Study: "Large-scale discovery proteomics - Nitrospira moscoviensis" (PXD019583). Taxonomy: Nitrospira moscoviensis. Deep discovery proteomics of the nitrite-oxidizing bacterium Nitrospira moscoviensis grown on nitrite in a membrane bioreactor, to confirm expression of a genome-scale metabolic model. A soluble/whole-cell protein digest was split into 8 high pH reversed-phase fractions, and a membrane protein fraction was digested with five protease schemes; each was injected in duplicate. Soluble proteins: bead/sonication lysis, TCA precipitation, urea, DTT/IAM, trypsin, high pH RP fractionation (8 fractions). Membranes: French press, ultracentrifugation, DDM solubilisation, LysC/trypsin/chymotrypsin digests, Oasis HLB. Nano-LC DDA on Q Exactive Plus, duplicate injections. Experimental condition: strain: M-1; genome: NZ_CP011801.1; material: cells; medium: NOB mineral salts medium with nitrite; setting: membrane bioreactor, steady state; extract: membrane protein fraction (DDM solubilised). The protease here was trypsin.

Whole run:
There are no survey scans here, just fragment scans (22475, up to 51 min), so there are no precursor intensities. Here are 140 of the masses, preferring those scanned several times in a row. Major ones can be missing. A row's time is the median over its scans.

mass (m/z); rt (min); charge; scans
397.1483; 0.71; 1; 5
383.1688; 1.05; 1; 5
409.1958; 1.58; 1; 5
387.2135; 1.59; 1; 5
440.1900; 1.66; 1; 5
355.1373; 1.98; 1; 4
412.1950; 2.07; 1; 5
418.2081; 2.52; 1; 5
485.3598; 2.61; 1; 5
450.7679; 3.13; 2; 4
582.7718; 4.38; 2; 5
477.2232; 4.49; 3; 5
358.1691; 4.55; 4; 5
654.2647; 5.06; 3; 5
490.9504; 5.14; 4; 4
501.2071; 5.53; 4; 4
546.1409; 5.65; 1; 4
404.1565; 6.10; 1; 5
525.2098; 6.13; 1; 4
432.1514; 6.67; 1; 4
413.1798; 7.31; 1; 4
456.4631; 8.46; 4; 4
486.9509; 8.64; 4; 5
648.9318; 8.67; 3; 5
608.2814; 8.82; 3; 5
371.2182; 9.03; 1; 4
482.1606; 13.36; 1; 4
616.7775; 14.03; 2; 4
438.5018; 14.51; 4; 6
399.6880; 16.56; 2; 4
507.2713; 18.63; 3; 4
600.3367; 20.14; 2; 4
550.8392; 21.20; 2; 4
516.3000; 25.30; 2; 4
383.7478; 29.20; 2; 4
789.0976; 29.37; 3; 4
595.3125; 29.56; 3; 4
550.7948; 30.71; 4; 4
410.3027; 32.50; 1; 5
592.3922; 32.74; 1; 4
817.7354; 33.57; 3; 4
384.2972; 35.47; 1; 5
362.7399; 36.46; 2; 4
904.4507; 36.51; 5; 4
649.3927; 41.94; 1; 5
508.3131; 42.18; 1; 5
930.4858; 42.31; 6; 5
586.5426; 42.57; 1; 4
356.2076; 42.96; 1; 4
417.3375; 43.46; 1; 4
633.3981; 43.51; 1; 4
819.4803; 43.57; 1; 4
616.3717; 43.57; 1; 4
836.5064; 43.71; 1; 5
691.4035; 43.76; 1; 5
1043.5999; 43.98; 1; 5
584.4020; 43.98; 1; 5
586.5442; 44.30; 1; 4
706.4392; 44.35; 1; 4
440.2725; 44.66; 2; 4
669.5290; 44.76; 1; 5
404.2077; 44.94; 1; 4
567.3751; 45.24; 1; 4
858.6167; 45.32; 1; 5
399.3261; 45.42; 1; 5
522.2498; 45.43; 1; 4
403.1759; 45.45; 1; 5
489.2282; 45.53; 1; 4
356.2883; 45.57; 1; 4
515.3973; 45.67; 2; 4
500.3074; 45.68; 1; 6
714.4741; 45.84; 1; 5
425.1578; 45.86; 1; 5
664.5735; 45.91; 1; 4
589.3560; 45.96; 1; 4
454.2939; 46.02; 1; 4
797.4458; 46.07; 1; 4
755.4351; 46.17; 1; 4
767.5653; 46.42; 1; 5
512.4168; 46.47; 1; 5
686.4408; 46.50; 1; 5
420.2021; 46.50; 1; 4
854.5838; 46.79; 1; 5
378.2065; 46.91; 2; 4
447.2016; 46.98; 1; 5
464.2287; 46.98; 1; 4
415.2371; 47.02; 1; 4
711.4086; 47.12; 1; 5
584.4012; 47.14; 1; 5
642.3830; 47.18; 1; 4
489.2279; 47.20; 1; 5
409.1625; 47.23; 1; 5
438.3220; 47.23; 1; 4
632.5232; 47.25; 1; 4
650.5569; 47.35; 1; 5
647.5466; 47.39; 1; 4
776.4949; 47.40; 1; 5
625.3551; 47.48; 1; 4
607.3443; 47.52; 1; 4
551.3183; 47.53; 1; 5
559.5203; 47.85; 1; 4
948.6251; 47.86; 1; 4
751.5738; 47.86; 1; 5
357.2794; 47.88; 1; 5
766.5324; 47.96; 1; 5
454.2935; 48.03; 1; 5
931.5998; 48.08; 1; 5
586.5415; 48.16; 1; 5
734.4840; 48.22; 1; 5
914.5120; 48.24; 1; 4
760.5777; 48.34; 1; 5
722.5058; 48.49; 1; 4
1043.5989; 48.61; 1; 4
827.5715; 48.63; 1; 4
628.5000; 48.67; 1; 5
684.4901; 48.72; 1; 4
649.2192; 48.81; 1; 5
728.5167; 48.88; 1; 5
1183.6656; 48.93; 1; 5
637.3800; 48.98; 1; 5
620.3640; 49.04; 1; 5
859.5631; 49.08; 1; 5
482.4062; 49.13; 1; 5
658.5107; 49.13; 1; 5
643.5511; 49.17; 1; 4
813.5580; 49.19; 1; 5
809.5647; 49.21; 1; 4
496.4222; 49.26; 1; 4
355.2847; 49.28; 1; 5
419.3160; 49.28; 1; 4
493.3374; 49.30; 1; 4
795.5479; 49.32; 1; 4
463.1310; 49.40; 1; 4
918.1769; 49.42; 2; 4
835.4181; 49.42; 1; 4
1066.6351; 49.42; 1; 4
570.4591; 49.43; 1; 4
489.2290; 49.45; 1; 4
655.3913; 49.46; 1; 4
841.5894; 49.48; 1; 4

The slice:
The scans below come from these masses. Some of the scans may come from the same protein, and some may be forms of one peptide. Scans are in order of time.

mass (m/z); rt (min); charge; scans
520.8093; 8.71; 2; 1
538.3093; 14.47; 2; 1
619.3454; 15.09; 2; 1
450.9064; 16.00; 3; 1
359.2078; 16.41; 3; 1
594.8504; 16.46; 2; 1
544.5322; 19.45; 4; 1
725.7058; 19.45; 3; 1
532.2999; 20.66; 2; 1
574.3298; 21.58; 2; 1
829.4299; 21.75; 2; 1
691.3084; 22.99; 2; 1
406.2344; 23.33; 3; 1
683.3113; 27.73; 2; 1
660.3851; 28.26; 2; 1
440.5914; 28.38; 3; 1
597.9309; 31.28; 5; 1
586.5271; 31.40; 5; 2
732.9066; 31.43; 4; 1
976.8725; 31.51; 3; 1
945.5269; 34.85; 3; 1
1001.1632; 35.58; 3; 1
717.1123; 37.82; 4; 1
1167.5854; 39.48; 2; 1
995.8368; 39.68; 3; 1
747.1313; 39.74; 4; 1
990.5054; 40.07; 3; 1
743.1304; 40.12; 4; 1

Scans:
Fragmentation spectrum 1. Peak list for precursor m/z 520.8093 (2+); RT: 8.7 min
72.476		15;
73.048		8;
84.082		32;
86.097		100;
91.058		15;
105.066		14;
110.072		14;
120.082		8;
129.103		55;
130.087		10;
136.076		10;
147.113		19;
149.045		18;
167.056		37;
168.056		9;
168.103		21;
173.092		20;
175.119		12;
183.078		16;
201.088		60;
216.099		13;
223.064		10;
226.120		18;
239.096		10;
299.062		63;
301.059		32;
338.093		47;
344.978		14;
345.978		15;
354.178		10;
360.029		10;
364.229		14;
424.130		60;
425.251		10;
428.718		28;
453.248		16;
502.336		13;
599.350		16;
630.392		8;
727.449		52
Hits:
  EAIPQAGVKK (confident, 99%)
From: Large ribosomal subunit protein uL14 (rplN, A0A0K2G9V3)
Fragment annotation: 86.097 = imm L/I, 201.088 = b2, 129.103 = y1-H2O, 727.449 = y7, 84.082 = imm K-NH3, 173.092 = a2, 147.113 = y1, 183.078 = b2-H2O, 453.248 = int(PQAGV), 364.229 = y7²⁺, 502.336 = y5, 130.087 = y1-NH3, 354.178 = int(PQAG), 630.392 = y6

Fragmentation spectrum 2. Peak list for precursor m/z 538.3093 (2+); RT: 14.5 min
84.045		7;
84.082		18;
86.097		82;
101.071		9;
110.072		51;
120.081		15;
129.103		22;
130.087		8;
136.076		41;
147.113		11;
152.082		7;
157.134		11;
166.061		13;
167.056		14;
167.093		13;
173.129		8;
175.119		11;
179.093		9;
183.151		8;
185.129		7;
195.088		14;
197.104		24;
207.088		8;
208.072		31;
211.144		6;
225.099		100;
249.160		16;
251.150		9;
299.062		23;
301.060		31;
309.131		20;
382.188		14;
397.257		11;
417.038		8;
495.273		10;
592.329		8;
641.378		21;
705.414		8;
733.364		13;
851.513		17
Hits:
  SHPLPFHLK (confident, 98%)
From: DUF481 domain-containing protein (NITMOv2_0200, A0A0K2G6T4)
Fragment annotation: 225.099 = b2, 86.097 = imm L/I, 110.072 = imm H, 197.104 = a2, 129.103 = y1-H2O, 641.378 = y5, 84.082 = imm K-NH3, 851.513 = y7, 120.081 = imm F, 382.188 = int(PFH), 397.257 = y3, 147.113 = y1, 495.273 = int(LPFH), 251.150 = int(HL), 207.088 = b2-H2O, 183.151 = int(PL-CO), 130.087 = y1-NH3, 592.329 = int(PLPFH), 705.414 = int(PLPFHL), 211.144 = int(PL)

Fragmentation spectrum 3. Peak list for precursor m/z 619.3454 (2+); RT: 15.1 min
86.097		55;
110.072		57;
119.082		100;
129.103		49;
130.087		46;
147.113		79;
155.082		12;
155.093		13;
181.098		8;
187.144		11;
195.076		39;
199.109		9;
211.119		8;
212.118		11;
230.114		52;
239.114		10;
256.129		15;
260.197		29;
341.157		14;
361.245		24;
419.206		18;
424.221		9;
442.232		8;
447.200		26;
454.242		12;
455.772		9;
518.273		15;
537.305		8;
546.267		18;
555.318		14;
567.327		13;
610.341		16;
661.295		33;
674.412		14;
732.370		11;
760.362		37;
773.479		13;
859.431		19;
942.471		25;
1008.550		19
Hits:
  EPTHVDVVTLK (confident, 99%)
From: DUF481 domain-containing protein (NITMOv2_0200, A0A0K2G6T4)
Fragment annotation: 147.113 = y1, 110.072 = imm H, 86.097 = imm L/I, 129.103 = y1-H2O, 130.087 = y1-NH3, 760.362 = b7-H2O, 661.295 = b6-H2O, 260.197 = y2, 447.200 = b4-H2O, 361.245 = y3, 859.431 = b8-H2O, 546.267 = b5-H2O, 610.341 = parent-H2O²⁺, 674.412 = y6, 773.479 = y7, 239.114 = int(TH), 199.109 = a2, 455.772 = y8²⁺, 211.119 = int(TH-CO)

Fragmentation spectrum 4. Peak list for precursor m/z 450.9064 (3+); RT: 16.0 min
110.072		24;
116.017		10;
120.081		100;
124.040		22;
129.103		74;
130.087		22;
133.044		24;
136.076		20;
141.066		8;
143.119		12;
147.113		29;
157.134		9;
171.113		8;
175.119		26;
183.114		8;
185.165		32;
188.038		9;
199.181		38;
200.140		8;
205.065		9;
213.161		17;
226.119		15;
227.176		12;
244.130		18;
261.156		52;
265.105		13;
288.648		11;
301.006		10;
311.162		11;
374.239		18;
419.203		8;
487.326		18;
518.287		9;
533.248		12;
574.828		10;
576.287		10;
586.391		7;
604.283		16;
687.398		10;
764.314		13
Hits:
  FDRNAC(+57.02)VLINK at M+1 (confident, 99%)
From: Large ribosomal subunit protein uL14 (rplN, A0A0K2G9V3)
Fragment annotation: 120.081 = imm F, 129.103 = y1-H2O, 261.156 = y2, 147.113 = y1, 133.044 = imm C(cam), 130.087 = y1-NH3, 244.130 = y2-NH3, 374.239 = y3, 487.326 = y4, 604.283 = b5, 764.314 = b6, 533.248 = b4, 576.287 = a5, 419.203 = b3, 586.391 = y5

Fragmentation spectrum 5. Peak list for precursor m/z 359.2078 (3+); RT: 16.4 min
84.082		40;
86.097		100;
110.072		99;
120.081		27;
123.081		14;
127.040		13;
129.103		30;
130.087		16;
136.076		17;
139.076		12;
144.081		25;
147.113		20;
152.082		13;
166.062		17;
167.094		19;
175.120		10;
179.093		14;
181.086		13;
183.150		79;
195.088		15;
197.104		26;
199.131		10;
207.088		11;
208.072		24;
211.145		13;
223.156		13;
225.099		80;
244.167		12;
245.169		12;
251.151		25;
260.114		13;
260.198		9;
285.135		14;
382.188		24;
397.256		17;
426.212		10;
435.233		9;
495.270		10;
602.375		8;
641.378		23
Same neutral mass as scan 2, in a different charge state, but 2 min later. The peaks in common include scan 2's b2, y1, y3 and y5.
Hits:
  SHPLPFHLK (confident, 99%)
From: DUF481 domain-containing protein (NITMOv2_0200, A0A0K2G6T4)
Fragment annotation: 86.097 = imm L/I, 110.072 = imm H, 225.099 = b2, 183.150 = int(PL-CO), 84.082 = imm K-NH3, 129.103 = y1-H2O, 120.081 = imm F, 197.104 = a2, 251.151 = int(HL), 382.188 = int(PFH), 641.378 = y5, 147.113 = y1, 397.256 = y3, 130.087 = y1-NH3, 285.135 = int(FH), 223.156 = int(HL-CO), 211.145 = int(PL), 207.088 = b2-H2O, 495.270 = int(LPFH), 199.131 = y3²⁺, 435.233 = b4, 260.198 = y2

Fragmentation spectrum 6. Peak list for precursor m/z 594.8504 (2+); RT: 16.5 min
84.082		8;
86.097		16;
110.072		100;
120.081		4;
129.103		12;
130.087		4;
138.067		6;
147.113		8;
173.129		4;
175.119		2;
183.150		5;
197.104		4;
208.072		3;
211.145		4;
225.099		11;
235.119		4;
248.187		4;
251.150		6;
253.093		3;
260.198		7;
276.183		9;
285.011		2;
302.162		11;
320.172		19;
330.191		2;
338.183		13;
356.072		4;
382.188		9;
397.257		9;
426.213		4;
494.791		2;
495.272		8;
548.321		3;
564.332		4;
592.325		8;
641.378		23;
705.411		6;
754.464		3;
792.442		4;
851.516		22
Against scan 2, the neutral mass is about 113.08 Da heavier. The peaks in common include that scan's y1, y3, y5 and y7. Moved by the same mass: that scan's b2 to 338.183 (b3 here).
Hits:
  ISHPLPFHLK (confident, 99%)
From: DUF481 domain-containing protein (NITMOv2_0200, A0A0K2G6T4)
Fragment annotation: 110.072 = imm H, 641.378 = y5, 851.516 = y7, 320.172 = b3-H2O, 86.097 = imm L/I, 338.183 = b3, 129.103 = y1-H2O, 225.099 = int(SH), 397.257 = y3, 382.188 = int(PFH), 84.082 = imm K-NH3, 147.113 = y1, 592.325 = int(PLPFH), 495.272 = int(LPFH), 260.198 = y2, 251.150 = int(HL), 705.411 = int(PLPFHL), 183.150 = int(PL-CO), 792.442 = b7, 235.119 = int(HP), 120.081 = imm F, 211.145 = int(PL), 173.129 = a2, 130.087 = y1-NH3, 197.104 = int(SH-CO), 754.464 = y6, 548.321 = b5, 494.791 = y8²⁺

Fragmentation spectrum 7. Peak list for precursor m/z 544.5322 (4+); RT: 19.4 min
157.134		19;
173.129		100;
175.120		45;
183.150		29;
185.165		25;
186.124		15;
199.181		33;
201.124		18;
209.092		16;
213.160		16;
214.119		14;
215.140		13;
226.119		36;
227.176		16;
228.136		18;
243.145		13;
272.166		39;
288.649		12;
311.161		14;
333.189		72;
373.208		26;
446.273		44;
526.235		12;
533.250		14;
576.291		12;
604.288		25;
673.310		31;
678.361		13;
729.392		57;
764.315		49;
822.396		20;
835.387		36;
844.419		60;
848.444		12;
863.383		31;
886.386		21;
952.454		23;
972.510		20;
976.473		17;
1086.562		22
Hits:
  FDRNAC(+57.02)VLINKDGEPIGTR (confident, 99%)
From: Large ribosomal subunit protein uL14 (rplN, A0A0K2G9V3)
Fragment annotation: 333.189 = y3, 844.419 = y8, 729.392 = y7, 764.315 = b6, 175.120 = y1, 446.273 = y4, 272.166 = y5²⁺, 835.387 = a7, 199.181 = int(LI-CO), 863.383 = b7, 604.288 = b5, 185.165 = int(VL-CO), 1086.562 = y10, 972.510 = y9, 228.136 = int(IN), 976.473 = b8, 213.160 = int(VL), 227.176 = int(LI), 533.250 = b4, 243.145 = int(NK), 576.291 = a5

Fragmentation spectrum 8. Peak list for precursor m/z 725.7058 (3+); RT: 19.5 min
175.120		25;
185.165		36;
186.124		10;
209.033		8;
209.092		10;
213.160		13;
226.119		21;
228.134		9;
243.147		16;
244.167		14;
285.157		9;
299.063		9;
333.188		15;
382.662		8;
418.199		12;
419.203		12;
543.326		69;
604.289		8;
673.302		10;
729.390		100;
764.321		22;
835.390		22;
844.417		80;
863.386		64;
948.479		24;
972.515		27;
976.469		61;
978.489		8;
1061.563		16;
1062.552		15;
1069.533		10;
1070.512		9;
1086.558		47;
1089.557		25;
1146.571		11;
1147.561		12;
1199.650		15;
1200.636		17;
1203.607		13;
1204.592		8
The same neutral mass as scan 7, in a different charge state and at about the same time. The peaks in common include scan 7's b7, b8, y1, y3, y7, y8, y9 and y10.
Hits:
  FDRNAC(+57.02)VLINKDGEPIGTR (confident, 99%)
From: Large ribosomal subunit protein uL14 (rplN, A0A0K2G9V3)
Fragment annotation: 729.390 = y7, 844.417 = y8, 543.326 = y5, 863.386 = b7, 976.469 = b8, 1086.558 = y10, 185.165 = int(VL-CO), 972.515 = y9, 175.120 = y1, 1089.557 = b9, 948.479 = a8, 835.390 = a7, 764.321 = b6, 1061.563 = a9, 243.147 = int(NK), 1199.650 = y11, 333.188 = y3, 213.160 = int(VL), 1203.607 = b10, 419.203 = b3, 1069.533 = y10-NH3, 228.134 = int(IN), 382.662 = b6²⁺, 604.289 = b5

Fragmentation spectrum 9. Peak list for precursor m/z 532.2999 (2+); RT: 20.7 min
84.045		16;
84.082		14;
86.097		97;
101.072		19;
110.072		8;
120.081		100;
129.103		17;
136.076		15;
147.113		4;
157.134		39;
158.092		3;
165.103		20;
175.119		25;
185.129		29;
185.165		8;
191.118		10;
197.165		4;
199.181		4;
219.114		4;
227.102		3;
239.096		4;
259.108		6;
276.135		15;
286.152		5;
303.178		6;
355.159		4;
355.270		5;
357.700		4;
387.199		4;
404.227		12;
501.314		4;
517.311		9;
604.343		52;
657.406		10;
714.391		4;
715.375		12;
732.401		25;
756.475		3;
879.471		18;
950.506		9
Hits:
  LAFQSLTQR (confident, 99%)
From: Oxygen sensor histidine kinase NreB (NITMOv2_4037, A0A0K2GHM4)
Fragment annotation: 120.081 = imm F, 86.097 = imm L/I, 604.343 = y5, 157.134 = a2, 185.129 = b2, 175.119 = y1, 732.401 = y6, 101.072 = imm Q, 879.471 = y7, 84.045 = imm Q-NH3, 276.135 = int(FQ), 715.375 = y6-NH3, 404.227 = y3, 191.118 = int(AF-CO), 950.506 = y8, 517.311 = y4, 303.178 = y2, 286.152 = y2-NH3, 357.700 = y6-H2O²⁺, 219.114 = int(AF), 387.199 = y3-NH3, 714.391 = y6-H2O, 158.092 = y1-NH3

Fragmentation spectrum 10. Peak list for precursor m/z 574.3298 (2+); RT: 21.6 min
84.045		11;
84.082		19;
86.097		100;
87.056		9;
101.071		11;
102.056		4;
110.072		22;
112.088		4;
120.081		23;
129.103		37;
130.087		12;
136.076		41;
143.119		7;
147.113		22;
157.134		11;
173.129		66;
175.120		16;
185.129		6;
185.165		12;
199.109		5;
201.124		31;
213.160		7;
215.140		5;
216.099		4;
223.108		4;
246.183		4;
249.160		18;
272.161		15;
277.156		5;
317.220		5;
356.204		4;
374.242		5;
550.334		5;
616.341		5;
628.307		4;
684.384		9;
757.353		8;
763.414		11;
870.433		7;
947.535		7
Hits:
  SIALFNQGAVK (confident, 99%)
From: Oxygen sensor histidine kinase NreB (NITMOv2_4037, A0A0K2GHM4)
Fragment annotation: 86.097 = imm L/I, 173.129 = a2, 129.103 = y1-H2O, 201.124 = b2, 120.081 = imm F, 147.113 = y1, 84.082 = imm K-NH3, 272.161 = b3, 130.087 = y1-NH3, 157.134 = int(IA-CO), 763.414 = y7, 84.045 = imm Q-NH3, 101.071 = imm Q, 87.056 = imm N, 947.535 = y9, 185.129 = int(IA), 616.341 = y6, 374.242 = y4, 317.220 = y3, 246.183 = y2

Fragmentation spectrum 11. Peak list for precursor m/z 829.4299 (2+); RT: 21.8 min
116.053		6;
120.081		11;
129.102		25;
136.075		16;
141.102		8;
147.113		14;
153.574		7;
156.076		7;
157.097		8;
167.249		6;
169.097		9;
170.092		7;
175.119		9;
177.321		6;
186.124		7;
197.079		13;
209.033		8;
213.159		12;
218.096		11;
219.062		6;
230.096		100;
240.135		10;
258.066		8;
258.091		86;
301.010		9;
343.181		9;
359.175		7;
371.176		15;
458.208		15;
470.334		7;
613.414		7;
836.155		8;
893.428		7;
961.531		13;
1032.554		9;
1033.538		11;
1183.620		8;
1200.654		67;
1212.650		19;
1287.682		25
Hits: unknown

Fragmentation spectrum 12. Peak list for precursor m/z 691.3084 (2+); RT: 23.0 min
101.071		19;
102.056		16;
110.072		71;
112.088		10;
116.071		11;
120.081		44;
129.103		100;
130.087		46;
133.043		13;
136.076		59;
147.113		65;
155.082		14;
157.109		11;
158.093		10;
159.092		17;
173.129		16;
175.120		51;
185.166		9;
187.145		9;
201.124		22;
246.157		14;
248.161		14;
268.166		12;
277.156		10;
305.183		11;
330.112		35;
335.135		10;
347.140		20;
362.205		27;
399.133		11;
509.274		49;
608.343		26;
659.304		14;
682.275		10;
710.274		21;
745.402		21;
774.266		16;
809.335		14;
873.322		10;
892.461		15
Hits:
  (-17.03)-QAM(+15.99)C(+57.02)FHVFGGTK (confident, 99%)
From: Large ribosomal subunit protein uL14 (rplN, A0A0K2G9V3)
Fragment annotation: 129.103 = y1-H2O, 110.072 = imm H, 147.113 = y1, 509.274 = y5, 130.087 = y1-NH3, 120.081 = imm F, 330.112 = b3, 362.205 = y4, 608.343 = y6, 710.274 = b6-CH4SO, 745.402 = y7, 101.071 = imm Q, 774.266 = b6, 892.461 = y8, 155.082 = a2, 248.161 = y2, 659.304 = parent-CH4SO²⁺, 133.043 = imm C(cam), 305.183 = y3

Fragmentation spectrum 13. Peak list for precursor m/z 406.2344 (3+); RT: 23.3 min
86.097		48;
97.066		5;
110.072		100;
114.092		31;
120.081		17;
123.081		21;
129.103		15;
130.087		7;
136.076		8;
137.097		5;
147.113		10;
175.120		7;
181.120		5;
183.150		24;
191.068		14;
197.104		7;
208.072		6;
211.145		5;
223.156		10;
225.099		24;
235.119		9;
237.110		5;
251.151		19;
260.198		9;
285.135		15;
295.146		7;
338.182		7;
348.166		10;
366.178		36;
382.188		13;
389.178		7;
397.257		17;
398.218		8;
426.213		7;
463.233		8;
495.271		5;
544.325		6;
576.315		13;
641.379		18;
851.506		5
Compared with scan 6, the neutral mass is about 28.00 Da heavier. Shared peaks include that scan's y1, y2, y3 and y5. Shifted by that mass: that scan's b3 to 366.178, b5 to 576.315.
Hits:
  (+27.99)-ISHPLPFHLK (leaning, 75%)
  IS(+27.99)HPLPFHLK (doubtful, 10%)
The fragments leave the site open.
From: DUF481 domain-containing protein (NITMOv2_0200, A0A0K2G6T4)
Fragment annotation, assuming the first: 110.072 = imm H, 86.097 = imm L/I, 366.178 = b3, 114.092 = a1, 183.150 = int(PL-CO), 225.099 = int(SH), 251.151 = int(HL), 641.379 = y5, 397.257 = y3, 120.081 = imm F, 129.103 = y1-H2O, 285.135 = int(FH), 576.315 = b5, 382.188 = int(PFH), 348.166 = b3-H2O, 147.113 = y1, 223.156 = int(HL-CO), 235.119 = int(HP), 260.198 = y2, 398.218 = int(FHL), 463.233 = b4, 338.182 = a3, 197.104 = int(SH-CO), 130.087 = y1-NH3, 544.325 = y4, 211.145 = int(PL), 495.271 = int(LPFH)

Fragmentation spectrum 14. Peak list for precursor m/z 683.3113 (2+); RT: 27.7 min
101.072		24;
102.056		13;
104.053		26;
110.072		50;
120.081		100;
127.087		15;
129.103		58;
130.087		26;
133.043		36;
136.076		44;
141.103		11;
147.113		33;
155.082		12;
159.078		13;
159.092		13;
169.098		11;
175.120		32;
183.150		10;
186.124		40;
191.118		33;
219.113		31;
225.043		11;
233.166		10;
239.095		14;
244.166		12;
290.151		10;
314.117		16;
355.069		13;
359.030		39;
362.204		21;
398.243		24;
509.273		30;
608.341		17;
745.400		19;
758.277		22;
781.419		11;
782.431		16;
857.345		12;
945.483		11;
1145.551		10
Relative to scan 12, this peptide measures about 15.99 Da lighter. Shared peaks include that scan's y1, y4, y5, y6 and y7. Shifted by that mass: that scan's b3 to 314.117, b6 to 758.277.
Hits:
  (-17.03)-QAMC(+57.02)FHVFGGTK (confident, 99%)
From: Large ribosomal subunit protein uL14 (rplN, A0A0K2G9V3)
Fragment annotation: 120.081 = imm F, 129.103 = y1-H2O, 110.072 = imm H, 133.043 = imm C(cam), 147.113 = y1, 509.273 = y5, 104.053 = imm M, 130.087 = y1-NH3, 101.072 = imm Q, 758.277 = b6, 362.204 = y4, 745.400 = y7, 608.341 = y6, 314.117 = b3, 159.078 = int(GT), 857.345 = b7, 155.082 = a2

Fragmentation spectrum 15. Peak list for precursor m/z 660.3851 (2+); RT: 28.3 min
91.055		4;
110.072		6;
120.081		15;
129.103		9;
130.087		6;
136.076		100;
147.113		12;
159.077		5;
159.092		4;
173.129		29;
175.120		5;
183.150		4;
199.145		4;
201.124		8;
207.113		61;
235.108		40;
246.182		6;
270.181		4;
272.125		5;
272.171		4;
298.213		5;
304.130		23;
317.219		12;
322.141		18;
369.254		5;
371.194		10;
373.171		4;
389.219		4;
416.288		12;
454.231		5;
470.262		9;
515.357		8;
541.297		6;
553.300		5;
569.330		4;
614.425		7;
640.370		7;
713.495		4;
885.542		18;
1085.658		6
Hits:
  YASLGDVVVVAVK (confident, 99%)
From: Large ribosomal subunit protein uL14 (rplN, A0A0K2G9V3)
Fragment annotation: 136.076 = imm Y, 207.113 = a2, 235.108 = b2, 173.129 = int(SL-CO), 304.130 = b3-H2O, 885.542 = y9, 322.141 = b3, 317.219 = y3, 416.288 = y4, 147.113 = y1, 371.194 = int(GDVV), 129.103 = y1-H2O, 515.357 = y5, 201.124 = int(SL), 614.425 = y6, 1085.658 = y11, 130.087 = y1-NH3, 246.182 = y2, 272.125 = int(GDV), 298.213 = int(VVV), 159.077 = int(AS), 713.495 = y7, 199.145 = int(VV), 270.181 = int(VVA), 373.171 = int(SLGD)

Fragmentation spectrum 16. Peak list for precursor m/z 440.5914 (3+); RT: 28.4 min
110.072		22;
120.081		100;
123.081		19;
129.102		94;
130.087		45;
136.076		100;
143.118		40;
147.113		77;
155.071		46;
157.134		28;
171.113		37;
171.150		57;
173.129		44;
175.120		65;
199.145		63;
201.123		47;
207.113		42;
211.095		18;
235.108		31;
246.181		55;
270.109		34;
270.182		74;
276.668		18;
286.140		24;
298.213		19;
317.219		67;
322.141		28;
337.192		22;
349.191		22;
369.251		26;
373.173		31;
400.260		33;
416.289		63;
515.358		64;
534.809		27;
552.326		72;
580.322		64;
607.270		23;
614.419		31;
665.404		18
Same neutral mass as scan 15, at another charge and at about the same time. Recurring here: that scan's b2, b3, y1, y2, y3, y4, y5 and y6.
Hits:
  YASLGDVVVVAVK (confident, 99%)
From: Large ribosomal subunit protein uL14 (rplN, A0A0K2G9V3)
Fragment annotation: 136.076 = imm Y, 129.102 = y1-H2O, 147.113 = y1, 270.182 = int(VVA), 317.219 = y3, 515.358 = y5, 416.289 = y4, 246.181 = y2, 130.087 = y1-NH3, 207.113 = a2, 373.173 = int(SLGD), 614.419 = y6, 235.108 = b2, 322.141 = b3, 369.251 = int(VVVA), 286.140 = int(LGD), 607.270 = b6, 298.213 = int(VVV)

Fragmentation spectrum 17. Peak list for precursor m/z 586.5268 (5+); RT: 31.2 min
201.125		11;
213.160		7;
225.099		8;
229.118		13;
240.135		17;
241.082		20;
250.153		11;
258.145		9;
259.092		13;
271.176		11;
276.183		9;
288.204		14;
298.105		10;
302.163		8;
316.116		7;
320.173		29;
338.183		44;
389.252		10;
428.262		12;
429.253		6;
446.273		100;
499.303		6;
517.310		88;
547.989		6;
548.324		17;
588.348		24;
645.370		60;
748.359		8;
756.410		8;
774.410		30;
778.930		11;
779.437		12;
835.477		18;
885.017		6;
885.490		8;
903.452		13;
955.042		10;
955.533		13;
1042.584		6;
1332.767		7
Hits:
  ISHPLPFHLKEGTVLVGTVEEGAAGTLR (confident, 99%)
From: DUF481 domain-containing protein (NITMOv2_0200, A0A0K2G6T4)
Fragment annotation: 446.273 = y4, 517.310 = y5, 645.370 = b6, 338.183 = b3, 774.410 = y8, 320.173 = b3-H2O, 588.348 = y6, 241.082 = int(EE-H2O), 835.477 = b15²⁺, 548.324 = b5, 240.135 = int(KE-H2O), 288.204 = y2, 955.533 = b18-NH3²⁺, 259.092 = int(EE), 903.452 = y9, 229.118 = int(VE), 428.262 = y4-H2O, 779.437 = b14²⁺+i, 778.930 = b14²⁺, 250.153 = y5-H2O²⁺, 271.176 = y2-NH3, 201.125 = b2, 298.105 = int(EEG-H2O), 389.252 = y3, 955.042 = b18-H2O²⁺, 258.145 = int(KE), 225.099 = int(SH), 213.160 = int(VL), 316.116 = int(EEG), 885.017 = b16²⁺, 1042.584 = b9, 499.303 = y5-H2O

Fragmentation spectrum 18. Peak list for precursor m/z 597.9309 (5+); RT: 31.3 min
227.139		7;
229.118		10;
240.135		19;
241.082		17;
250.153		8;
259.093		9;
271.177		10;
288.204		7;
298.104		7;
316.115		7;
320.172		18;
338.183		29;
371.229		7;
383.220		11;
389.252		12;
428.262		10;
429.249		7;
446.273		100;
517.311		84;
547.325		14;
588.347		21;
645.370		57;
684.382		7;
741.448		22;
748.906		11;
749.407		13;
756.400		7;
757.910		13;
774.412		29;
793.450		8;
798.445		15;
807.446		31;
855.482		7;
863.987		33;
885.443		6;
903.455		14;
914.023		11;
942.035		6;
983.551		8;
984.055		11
Hits:
  ISHPLPFHLK(+57.02)EGTVLVGTVEEGAAGTLR (doubtful, 15%)
  ISHPLPFH(+57.02)LKEGTVLVGTVEEGAAGTLR (doubtful, 15%)
The fragments leave the site open.
From: DUF481 domain-containing protein (NITMOv2_0200, A0A0K2G6T4), if the peptide is right
Fragment annotation, assuming the first: 446.273 = y4, 517.311 = y5, 645.370 = b6, 863.987 = b15²⁺, 807.446 = b14²⁺, 774.412 = y8, 338.183 = b3, 588.347 = y6, 320.172 = b3-H2O, 241.082 = int(EE-H2O), 798.445 = b14-H2O²⁺, 903.455 = y9, 749.407 = b13-H2O²⁺+i, 757.910 = b13²⁺, 389.252 = y3, 748.906 = b13-H2O²⁺, 984.055 = b18-H2O²⁺+i, 428.262 = y4-H2O, 271.177 = y2-NH3, 229.118 = int(VE), 259.093 = int(EE), 250.153 = y5-H2O²⁺, 983.551 = b18-H2O²⁺, 288.204 = y2, 855.482 = b15-NH3²⁺, 756.400 = y8-H2O, 316.115 = int(EEG), 298.104 = int(EEG-H2O), 371.229 = int(GTVL), 429.249 = y4-NH3, 885.443 = y9-H2O, 942.035 = b17²⁺

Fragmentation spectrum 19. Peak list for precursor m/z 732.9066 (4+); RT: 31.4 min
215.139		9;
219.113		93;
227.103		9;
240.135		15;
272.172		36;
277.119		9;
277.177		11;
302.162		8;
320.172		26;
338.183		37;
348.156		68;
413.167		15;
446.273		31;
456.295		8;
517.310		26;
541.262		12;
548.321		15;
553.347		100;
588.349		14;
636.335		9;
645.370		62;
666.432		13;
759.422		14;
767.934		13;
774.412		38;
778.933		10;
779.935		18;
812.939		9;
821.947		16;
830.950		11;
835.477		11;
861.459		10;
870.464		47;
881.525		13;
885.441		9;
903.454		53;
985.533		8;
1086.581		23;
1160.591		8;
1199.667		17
The same neutral mass as scan 17, at another charge and at about the same time. Recurring here: scan 17's b6, b14²⁺, b15²⁺, y4, y5, y6, y8 and y9.
Hits:
  ISHPLPFHLKEGTVLVGTVEEGAAGTLR (fairly confident, 90%)
From: DUF481 domain-containing protein (NITMOv2_0200, A0A0K2G6T4)
Fragment annotation: 645.370 = b6, 903.454 = y9, 774.412 = y8, 338.183 = b3, 446.273 = y4, 517.310 = y5, 320.172 = b3-H2O, 548.321 = b5, 588.349 = y6, 835.477 = b15²⁺, 778.933 = b14²⁺, 885.441 = y9-H2O, 1160.591 = y12

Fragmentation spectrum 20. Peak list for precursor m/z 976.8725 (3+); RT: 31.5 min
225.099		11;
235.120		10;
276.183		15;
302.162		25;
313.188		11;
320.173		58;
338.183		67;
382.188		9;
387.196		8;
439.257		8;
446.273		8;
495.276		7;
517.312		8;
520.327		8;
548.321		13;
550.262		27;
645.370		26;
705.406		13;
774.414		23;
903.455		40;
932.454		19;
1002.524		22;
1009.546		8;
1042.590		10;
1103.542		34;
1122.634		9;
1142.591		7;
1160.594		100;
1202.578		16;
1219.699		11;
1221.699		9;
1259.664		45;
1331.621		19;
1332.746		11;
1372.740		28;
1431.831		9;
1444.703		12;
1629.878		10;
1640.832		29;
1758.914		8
Same neutral mass as scan 19, at another charge and at about the same time. Recurring here: scan 19's b3, b5, b6, y4, y5, y8, y9 and y12.
Hits:
  ISHPLPFHLKEGTVLVGTVEEGAAGTLR (confident, 99%)
From: DUF481 domain-containing protein (NITMOv2_0200, A0A0K2G6T4)
Fragment annotation: 1160.594 = y12, 338.183 = b3, 320.173 = b3-H2O, 1259.664 = y13, 903.455 = y9, 1372.740 = y14, 645.370 = b6, 774.414 = y8, 1002.524 = y10, 548.321 = b5, 705.406 = int(PLPFHL), 225.099 = int(SH), 235.120 = int(HP), 1042.590 = b9, 1629.878 = y17, 382.188 = int(PFH), 1758.914 = y18, 517.312 = y5, 446.273 = y4, 520.327 = a5, 495.276 = int(LPFH), 1142.591 = y12-H2O

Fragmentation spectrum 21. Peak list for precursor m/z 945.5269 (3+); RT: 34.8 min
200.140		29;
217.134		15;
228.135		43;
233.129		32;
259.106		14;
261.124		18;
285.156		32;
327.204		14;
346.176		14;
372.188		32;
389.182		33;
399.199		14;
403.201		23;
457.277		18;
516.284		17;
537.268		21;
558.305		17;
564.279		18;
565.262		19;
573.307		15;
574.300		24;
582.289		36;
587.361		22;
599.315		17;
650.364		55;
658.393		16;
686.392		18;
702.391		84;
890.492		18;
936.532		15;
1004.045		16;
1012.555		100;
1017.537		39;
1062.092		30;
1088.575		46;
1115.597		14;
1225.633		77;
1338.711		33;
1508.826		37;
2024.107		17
Hits:
  LSNGLNIVPFTGIGLIHASLDKGTGPSR (fairly confident, 90%)
From: Outer membrane protein beta-barrel domain-containing protein (NITMOv2_0393, A0A0K2G7H8)
Fragment annotation: 1012.555 = y20²⁺, 702.391 = y7, 1225.633 = y12, 1088.575 = y11, 228.135 = int(LN), 1017.537 = y10, 1508.826 = y15, 582.289 = b6-NH3, 1338.711 = y13, 285.156 = int(NGL), 372.188 = b4, 1062.092 = y21²⁺, 200.140 = int(LN-CO), 574.300 = y6, 403.201 = int(PFTG), 890.492 = y18²⁺, 599.315 = b6, 2024.107 = y20, 516.284 = int(PFTGI), 1004.045 = y20-NH3²⁺, 573.307 = int(PFTGIG), 259.106 = int(SNG), 346.176 = int(PFT), 399.199 = y4-NH3, 327.204 = int(NIV)

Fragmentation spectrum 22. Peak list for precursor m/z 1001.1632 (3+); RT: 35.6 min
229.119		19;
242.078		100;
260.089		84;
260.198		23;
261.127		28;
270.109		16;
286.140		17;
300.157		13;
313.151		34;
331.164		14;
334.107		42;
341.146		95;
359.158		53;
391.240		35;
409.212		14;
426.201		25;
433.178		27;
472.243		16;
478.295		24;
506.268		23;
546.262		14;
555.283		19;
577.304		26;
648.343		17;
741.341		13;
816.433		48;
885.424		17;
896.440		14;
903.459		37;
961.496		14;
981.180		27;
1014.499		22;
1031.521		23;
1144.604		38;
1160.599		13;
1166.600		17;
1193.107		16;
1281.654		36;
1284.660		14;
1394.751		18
Hits:
  DGSVIM(+15.99)GEVIEM(+15.99)SGGLLHIQSPAAADMIK (confident, 99%)
From: DUF481 domain-containing protein (NITMOv2_0200, A0A0K2G6T4)
Fragment annotation: 242.078 = b3-H2O, 341.146 = b4-H2O, 260.089 = b3, 359.158 = b4, 816.433 = y8, 334.107 = int(M(+15.99)GE), 1144.604 = y11, 903.459 = y9, 1281.654 = y12, 391.240 = y3, 313.151 = int(QSP), 261.127 = int(IM(+15.99)), 433.178 = int(M(+15.99)GEV), 577.304 = y5, 426.201 = int(PAAAD), 1031.521 = y10, 260.198 = y2, 506.268 = y4, 1014.499 = y10-NH3, 555.283 = b6-CH4SO, 229.119 = int(EV), 1394.751 = y13, 648.343 = y6, 286.140 = int(GEV), 472.243 = b5, 331.164 = a4, 741.341 = b8-CH4SO

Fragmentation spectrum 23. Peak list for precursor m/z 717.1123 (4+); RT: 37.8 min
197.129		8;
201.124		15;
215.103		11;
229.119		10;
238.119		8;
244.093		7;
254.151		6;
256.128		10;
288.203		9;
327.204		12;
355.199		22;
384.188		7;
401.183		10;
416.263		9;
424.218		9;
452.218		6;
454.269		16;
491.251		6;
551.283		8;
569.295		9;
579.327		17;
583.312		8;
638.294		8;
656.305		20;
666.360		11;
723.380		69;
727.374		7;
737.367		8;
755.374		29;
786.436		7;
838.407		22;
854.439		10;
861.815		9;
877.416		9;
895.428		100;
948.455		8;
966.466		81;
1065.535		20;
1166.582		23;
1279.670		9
Hits: no confident match

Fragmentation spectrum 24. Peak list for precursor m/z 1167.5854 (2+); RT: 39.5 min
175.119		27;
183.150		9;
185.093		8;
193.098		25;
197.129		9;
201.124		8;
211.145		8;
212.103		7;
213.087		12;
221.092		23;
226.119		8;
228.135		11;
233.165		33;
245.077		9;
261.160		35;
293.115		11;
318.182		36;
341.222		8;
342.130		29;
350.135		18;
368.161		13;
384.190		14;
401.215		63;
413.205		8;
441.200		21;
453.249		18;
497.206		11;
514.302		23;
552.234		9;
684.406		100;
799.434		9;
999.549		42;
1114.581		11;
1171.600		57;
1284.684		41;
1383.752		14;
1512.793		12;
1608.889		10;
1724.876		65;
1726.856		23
Hits:
  LFGYEPDEVLGDSIDGLLPER (confident, 99%)
From: Oxygen sensor histidine kinase NreB (NITMOv2_4037, A0A0K2GHM4)
Fragment annotation: 684.406 = y6, 1724.876 = y16, 401.215 = y3, 1171.600 = y11, 999.549 = y9, 1284.684 = y12, 318.182 = b3, 261.160 = b2, 233.165 = a2, 342.130 = int(EPD), 175.119 = y1, 193.098 = int(GY-CO), 514.302 = y4, 221.092 = int(GY), 441.200 = int(PDEV), 350.135 = int(GYE), 1383.752 = y13, 384.190 = y3-NH3, 368.161 = int(FGY), 213.087 = int(PD), 1512.793 = y14, 293.115 = int(YE), 497.206 = int(FGYE), 1114.581 = y10, 183.150 = int(LP-CO), 245.077 = int(DE), 799.434 = y7, 211.145 = int(LP), 185.093 = int(PD-CO), 201.124 = int(SI)

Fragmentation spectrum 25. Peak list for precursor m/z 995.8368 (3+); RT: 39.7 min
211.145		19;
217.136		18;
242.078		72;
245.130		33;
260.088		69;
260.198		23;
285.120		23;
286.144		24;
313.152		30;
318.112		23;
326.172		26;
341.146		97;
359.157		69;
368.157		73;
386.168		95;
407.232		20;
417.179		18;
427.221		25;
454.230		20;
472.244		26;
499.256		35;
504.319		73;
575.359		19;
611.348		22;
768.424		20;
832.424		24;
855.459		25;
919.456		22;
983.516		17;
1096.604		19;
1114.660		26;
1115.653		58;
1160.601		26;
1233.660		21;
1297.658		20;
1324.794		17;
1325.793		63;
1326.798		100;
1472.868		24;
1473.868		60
Relative to scan 22, the neutral mass is about 15.98 Da lighter. Recurring here: that scan's b3, b4, b5 and y2.
Hits:
  DGSVIMGEVIEMSGGLLHIQSPAAADM(+15.99)IK (fairly confident, 90%)
From: DUF481 domain-containing protein (NITMOv2_0200, A0A0K2G6T4)
Fragment annotation: 341.146 = b4-H2O, 242.078 = b3-H2O, 260.088 = b3, 359.157 = b4, 313.152 = int(QSP), 1160.601 = y11, 472.244 = b5, 855.459 = y9-CH4SO, 832.424 = y8, 260.198 = y2, 318.112 = int(MGE), 919.456 = y9, 1233.660 = y12-CH4SO, 454.230 = b5-H2O, 407.232 = y3, 768.424 = y8-CH4SO, 1297.658 = y12, 1096.604 = y11-CH4SO, 417.179 = int(MGEV), 983.516 = y10-CH4SO

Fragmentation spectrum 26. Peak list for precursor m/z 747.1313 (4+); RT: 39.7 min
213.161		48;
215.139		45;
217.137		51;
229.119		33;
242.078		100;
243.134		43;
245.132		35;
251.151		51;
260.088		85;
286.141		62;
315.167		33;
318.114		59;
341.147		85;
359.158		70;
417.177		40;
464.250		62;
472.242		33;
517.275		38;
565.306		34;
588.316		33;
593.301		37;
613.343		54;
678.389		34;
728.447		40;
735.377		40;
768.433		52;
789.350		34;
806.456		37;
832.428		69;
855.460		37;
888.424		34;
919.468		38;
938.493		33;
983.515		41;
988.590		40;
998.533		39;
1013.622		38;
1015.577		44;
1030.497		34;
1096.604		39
The same neutral mass as scan 25, in a different charge state and at about the same time. The peaks in common include that scan's b3, b4, b5, y8 and y9.
Hits:
  DGSVIMGEVIEMSGGLLHIQSPAAADM(+15.99)IK (fairly confident, 90%)
From: DUF481 domain-containing protein (NITMOv2_0200, A0A0K2G6T4)
Fragment annotation: 242.078 = b3-H2O, 260.088 = b3, 341.147 = b4-H2O, 359.158 = b4, 832.428 = y8, 286.141 = int(GEV), 318.114 = int(MGE), 768.433 = y8-CH4SO, 735.377 = y7, 1096.604 = y11-CH4SO, 919.468 = y9, 593.301 = y5, 855.460 = y9-CH4SO, 1030.497 = y10-NH3, 789.350 = b8, 888.424 = b9, 472.242 = b5, 315.167 = int(SGGL), 938.493 = y27³⁺

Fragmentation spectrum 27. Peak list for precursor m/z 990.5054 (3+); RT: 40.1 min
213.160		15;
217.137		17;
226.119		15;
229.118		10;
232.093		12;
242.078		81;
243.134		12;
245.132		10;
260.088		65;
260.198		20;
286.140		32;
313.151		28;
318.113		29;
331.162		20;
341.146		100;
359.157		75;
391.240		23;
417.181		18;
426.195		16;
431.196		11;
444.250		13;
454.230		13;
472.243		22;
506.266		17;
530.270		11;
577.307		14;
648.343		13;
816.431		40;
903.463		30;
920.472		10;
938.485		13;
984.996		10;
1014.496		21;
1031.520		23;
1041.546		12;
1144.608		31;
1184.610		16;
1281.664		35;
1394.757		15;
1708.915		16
Against scan 25, this peptide measures about 15.99 Da lighter. Recurring here: that scan's b3, b4, b5 and y2. Moved by the same mass: that scan's y3 to 391.240, y8 to 816.431, y9 to 903.463, y11 to 1144.608, y12 to 1281.664.
Hits:
  DGSVIMGEVIEMSGGLLHIQSPAAADMIK (confident, 99%)
From: DUF481 domain-containing protein (NITMOv2_0200, A0A0K2G6T4)
Fragment annotation: 341.146 = b4-H2O, 242.078 = b3-H2O, 359.157 = b4, 260.088 = b3, 816.431 = y8, 1281.664 = y12, 286.140 = int(GEV), 1144.608 = y11, 903.463 = y9, 318.113 = int(MGE), 313.151 = int(QSP), 1031.520 = y10, 391.240 = y3, 472.243 = b5, 1014.496 = y10-NH3, 331.162 = a4, 260.198 = y2, 417.181 = int(MGEV), 506.266 = y4, 217.137 = int(IM-CO), 1708.915 = y17, 213.160 = int(VI), 1394.757 = y13, 577.307 = y5, 454.230 = b5-H2O, 648.343 = y6, 444.250 = a5, 243.134 = int(IE), 1041.546 = y20²⁺, 232.093 = a3, 431.196 = int(IMGE), 245.132 = int(IM), 920.472 = y18²⁺, 229.118 = int(EV), 984.996 = y19²⁺

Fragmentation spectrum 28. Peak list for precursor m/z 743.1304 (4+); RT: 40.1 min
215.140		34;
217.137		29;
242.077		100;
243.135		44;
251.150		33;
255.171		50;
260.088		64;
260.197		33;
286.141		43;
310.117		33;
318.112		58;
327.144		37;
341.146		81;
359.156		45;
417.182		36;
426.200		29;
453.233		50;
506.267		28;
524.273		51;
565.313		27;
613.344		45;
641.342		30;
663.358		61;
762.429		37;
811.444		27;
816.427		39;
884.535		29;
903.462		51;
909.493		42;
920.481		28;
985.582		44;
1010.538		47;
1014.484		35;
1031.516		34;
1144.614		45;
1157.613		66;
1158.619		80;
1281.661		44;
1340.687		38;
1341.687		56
Same neutral mass as scan 27, in a different charge state and at about the same time. The peaks in common include scan 27's y2, y4, y8, y9, y10, y11, y12 and y18²⁺.
Hits:
  DGSVIMGEVIEMSGGLLHIQSPAAADMIK (fairly confident, 90%)
From: DUF481 domain-containing protein (NITMOv2_0200, A0A0K2G6T4)
Fragment annotation: 242.077 = b3-H2O, 341.146 = b4-H2O, 260.088 = b3, 318.112 = int(MGE), 903.462 = y9, 359.156 = b4, 1144.614 = y11, 1281.661 = y12, 286.141 = int(GEV), 816.427 = y8, 417.182 = int(MGEV), 1014.484 = y10-NH3, 1031.516 = y10, 260.197 = y2, 641.342 = y12²⁺, 426.200 = int(PAAAD), 506.267 = y4, 920.481 = y18²⁺, 811.444 = y16²⁺

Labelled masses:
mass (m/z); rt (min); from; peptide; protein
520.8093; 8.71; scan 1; EAIPQAGVKK; rplN
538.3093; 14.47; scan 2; SHPLPFHLK; DUF481 domain-containing protein (A0A0K2G6T4)
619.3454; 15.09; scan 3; EPTHVDVVTLK; DUF481 domain-containing protein (A0A0K2G6T4)
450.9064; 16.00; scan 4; FDRNAC(+57.02)VLINK at M+1; rplN
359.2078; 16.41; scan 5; SHPLPFHLK; DUF481 domain-containing protein (A0A0K2G6T4)
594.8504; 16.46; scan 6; ISHPLPFHLK; DUF481 domain-containing protein (A0A0K2G6T4)
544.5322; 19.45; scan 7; FDRNAC(+57.02)VLINKDGEPIGTR; rplN
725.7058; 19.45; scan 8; FDRNAC(+57.02)VLINKDGEPIGTR; rplN
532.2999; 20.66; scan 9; LAFQSLTQR; Oxygen sensor histidine kinase NreB (A0A0K2GHM4)
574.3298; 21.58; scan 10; SIALFNQGAVK; Oxygen sensor histidine kinase NreB (A0A0K2GHM4)
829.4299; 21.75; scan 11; not assigned; -
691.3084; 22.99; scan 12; (-17.03)-QAM(+15.99)C(+57.02)FHVFGGTK; rplN
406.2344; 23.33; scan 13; (+27.99)-ISHPLPFHLK (site uncertain); DUF481 domain-containing protein (A0A0K2G6T4)
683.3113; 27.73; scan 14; (-17.03)-QAMC(+57.02)FHVFGGTK; rplN
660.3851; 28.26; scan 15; YASLGDVVVVAVK; rplN
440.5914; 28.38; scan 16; YASLGDVVVVAVK; rplN
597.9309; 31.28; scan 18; ISHPLPFHLK(+57.02)EGTVLVGTVEEGAAGTLR (only a guess); DUF481 domain-containing protein (A0A0K2G6T4), if the peptide is right
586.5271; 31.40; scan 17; ISHPLPFHLKEGTVLVGTVEEGAAGTLR; DUF481 domain-containing protein (A0A0K2G6T4)
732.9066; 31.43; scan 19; ISHPLPFHLKEGTVLVGTVEEGAAGTLR; DUF481 domain-containing protein (A0A0K2G6T4)
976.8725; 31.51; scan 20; ISHPLPFHLKEGTVLVGTVEEGAAGTLR; DUF481 domain-containing protein (A0A0K2G6T4)
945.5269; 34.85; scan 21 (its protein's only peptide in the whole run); LSNGLNIVPFTGIGLIHASLDKGTGPSR; Outer membrane protein beta-barrel domain-containing protein (A0A0K2G7H8) (rests on one peptide)
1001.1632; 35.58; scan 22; DGSVIM(+15.99)GEVIEM(+15.99)SGGLLHIQSPAAADMIK; DUF481 domain-containing protein (A0A0K2G6T4)
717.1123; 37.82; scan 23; not assigned; -
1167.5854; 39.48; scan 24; LFGYEPDEVLGDSIDGLLPER; Oxygen sensor histidine kinase NreB (A0A0K2GHM4)
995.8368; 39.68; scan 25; DGSVIMGEVIEMSGGLLHIQSPAAADM(+15.99)IK; DUF481 domain-containing protein (A0A0K2G6T4)
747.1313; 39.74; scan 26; DGSVIMGEVIEMSGGLLHIQSPAAADM(+15.99)IK; DUF481 domain-containing protein (A0A0K2G6T4)
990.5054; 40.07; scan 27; DGSVIMGEVIEMSGGLLHIQSPAAADMIK; DUF481 domain-containing protein (A0A0K2G6T4)
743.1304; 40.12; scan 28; DGSVIMGEVIEMSGGLLHIQSPAAADMIK; DUF481 domain-containing protein (A0A0K2G6T4)

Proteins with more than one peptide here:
- Scans 1, 4, 7, 8, 12, 14, 15 and 16: 5 peptides of Large ribosomal subunit protein uL14 (rplN, A0A0K2G9V3). These scans cover residues 18-29, 32-54 and 79-97 of its 122 residues.
- Scans 2, 3, 5, 6, 13, 17, 19, 20, 22, 25, 26, 27 and 28: 5 peptides of DUF481 domain-containing protein (NITMOv2_0200, A0A0K2G6T4). These scans cover residues 23-62 and 73-100 of its 356 residues. Scan 18 may belong here too.
- Scans 9, 10 and 24: 3 peptides of Oxygen sensor histidine kinase NreB (NITMOv2_4037, A0A0K2GHM4). These scans cover residues 176-207 and 331-339 of its 504 residues.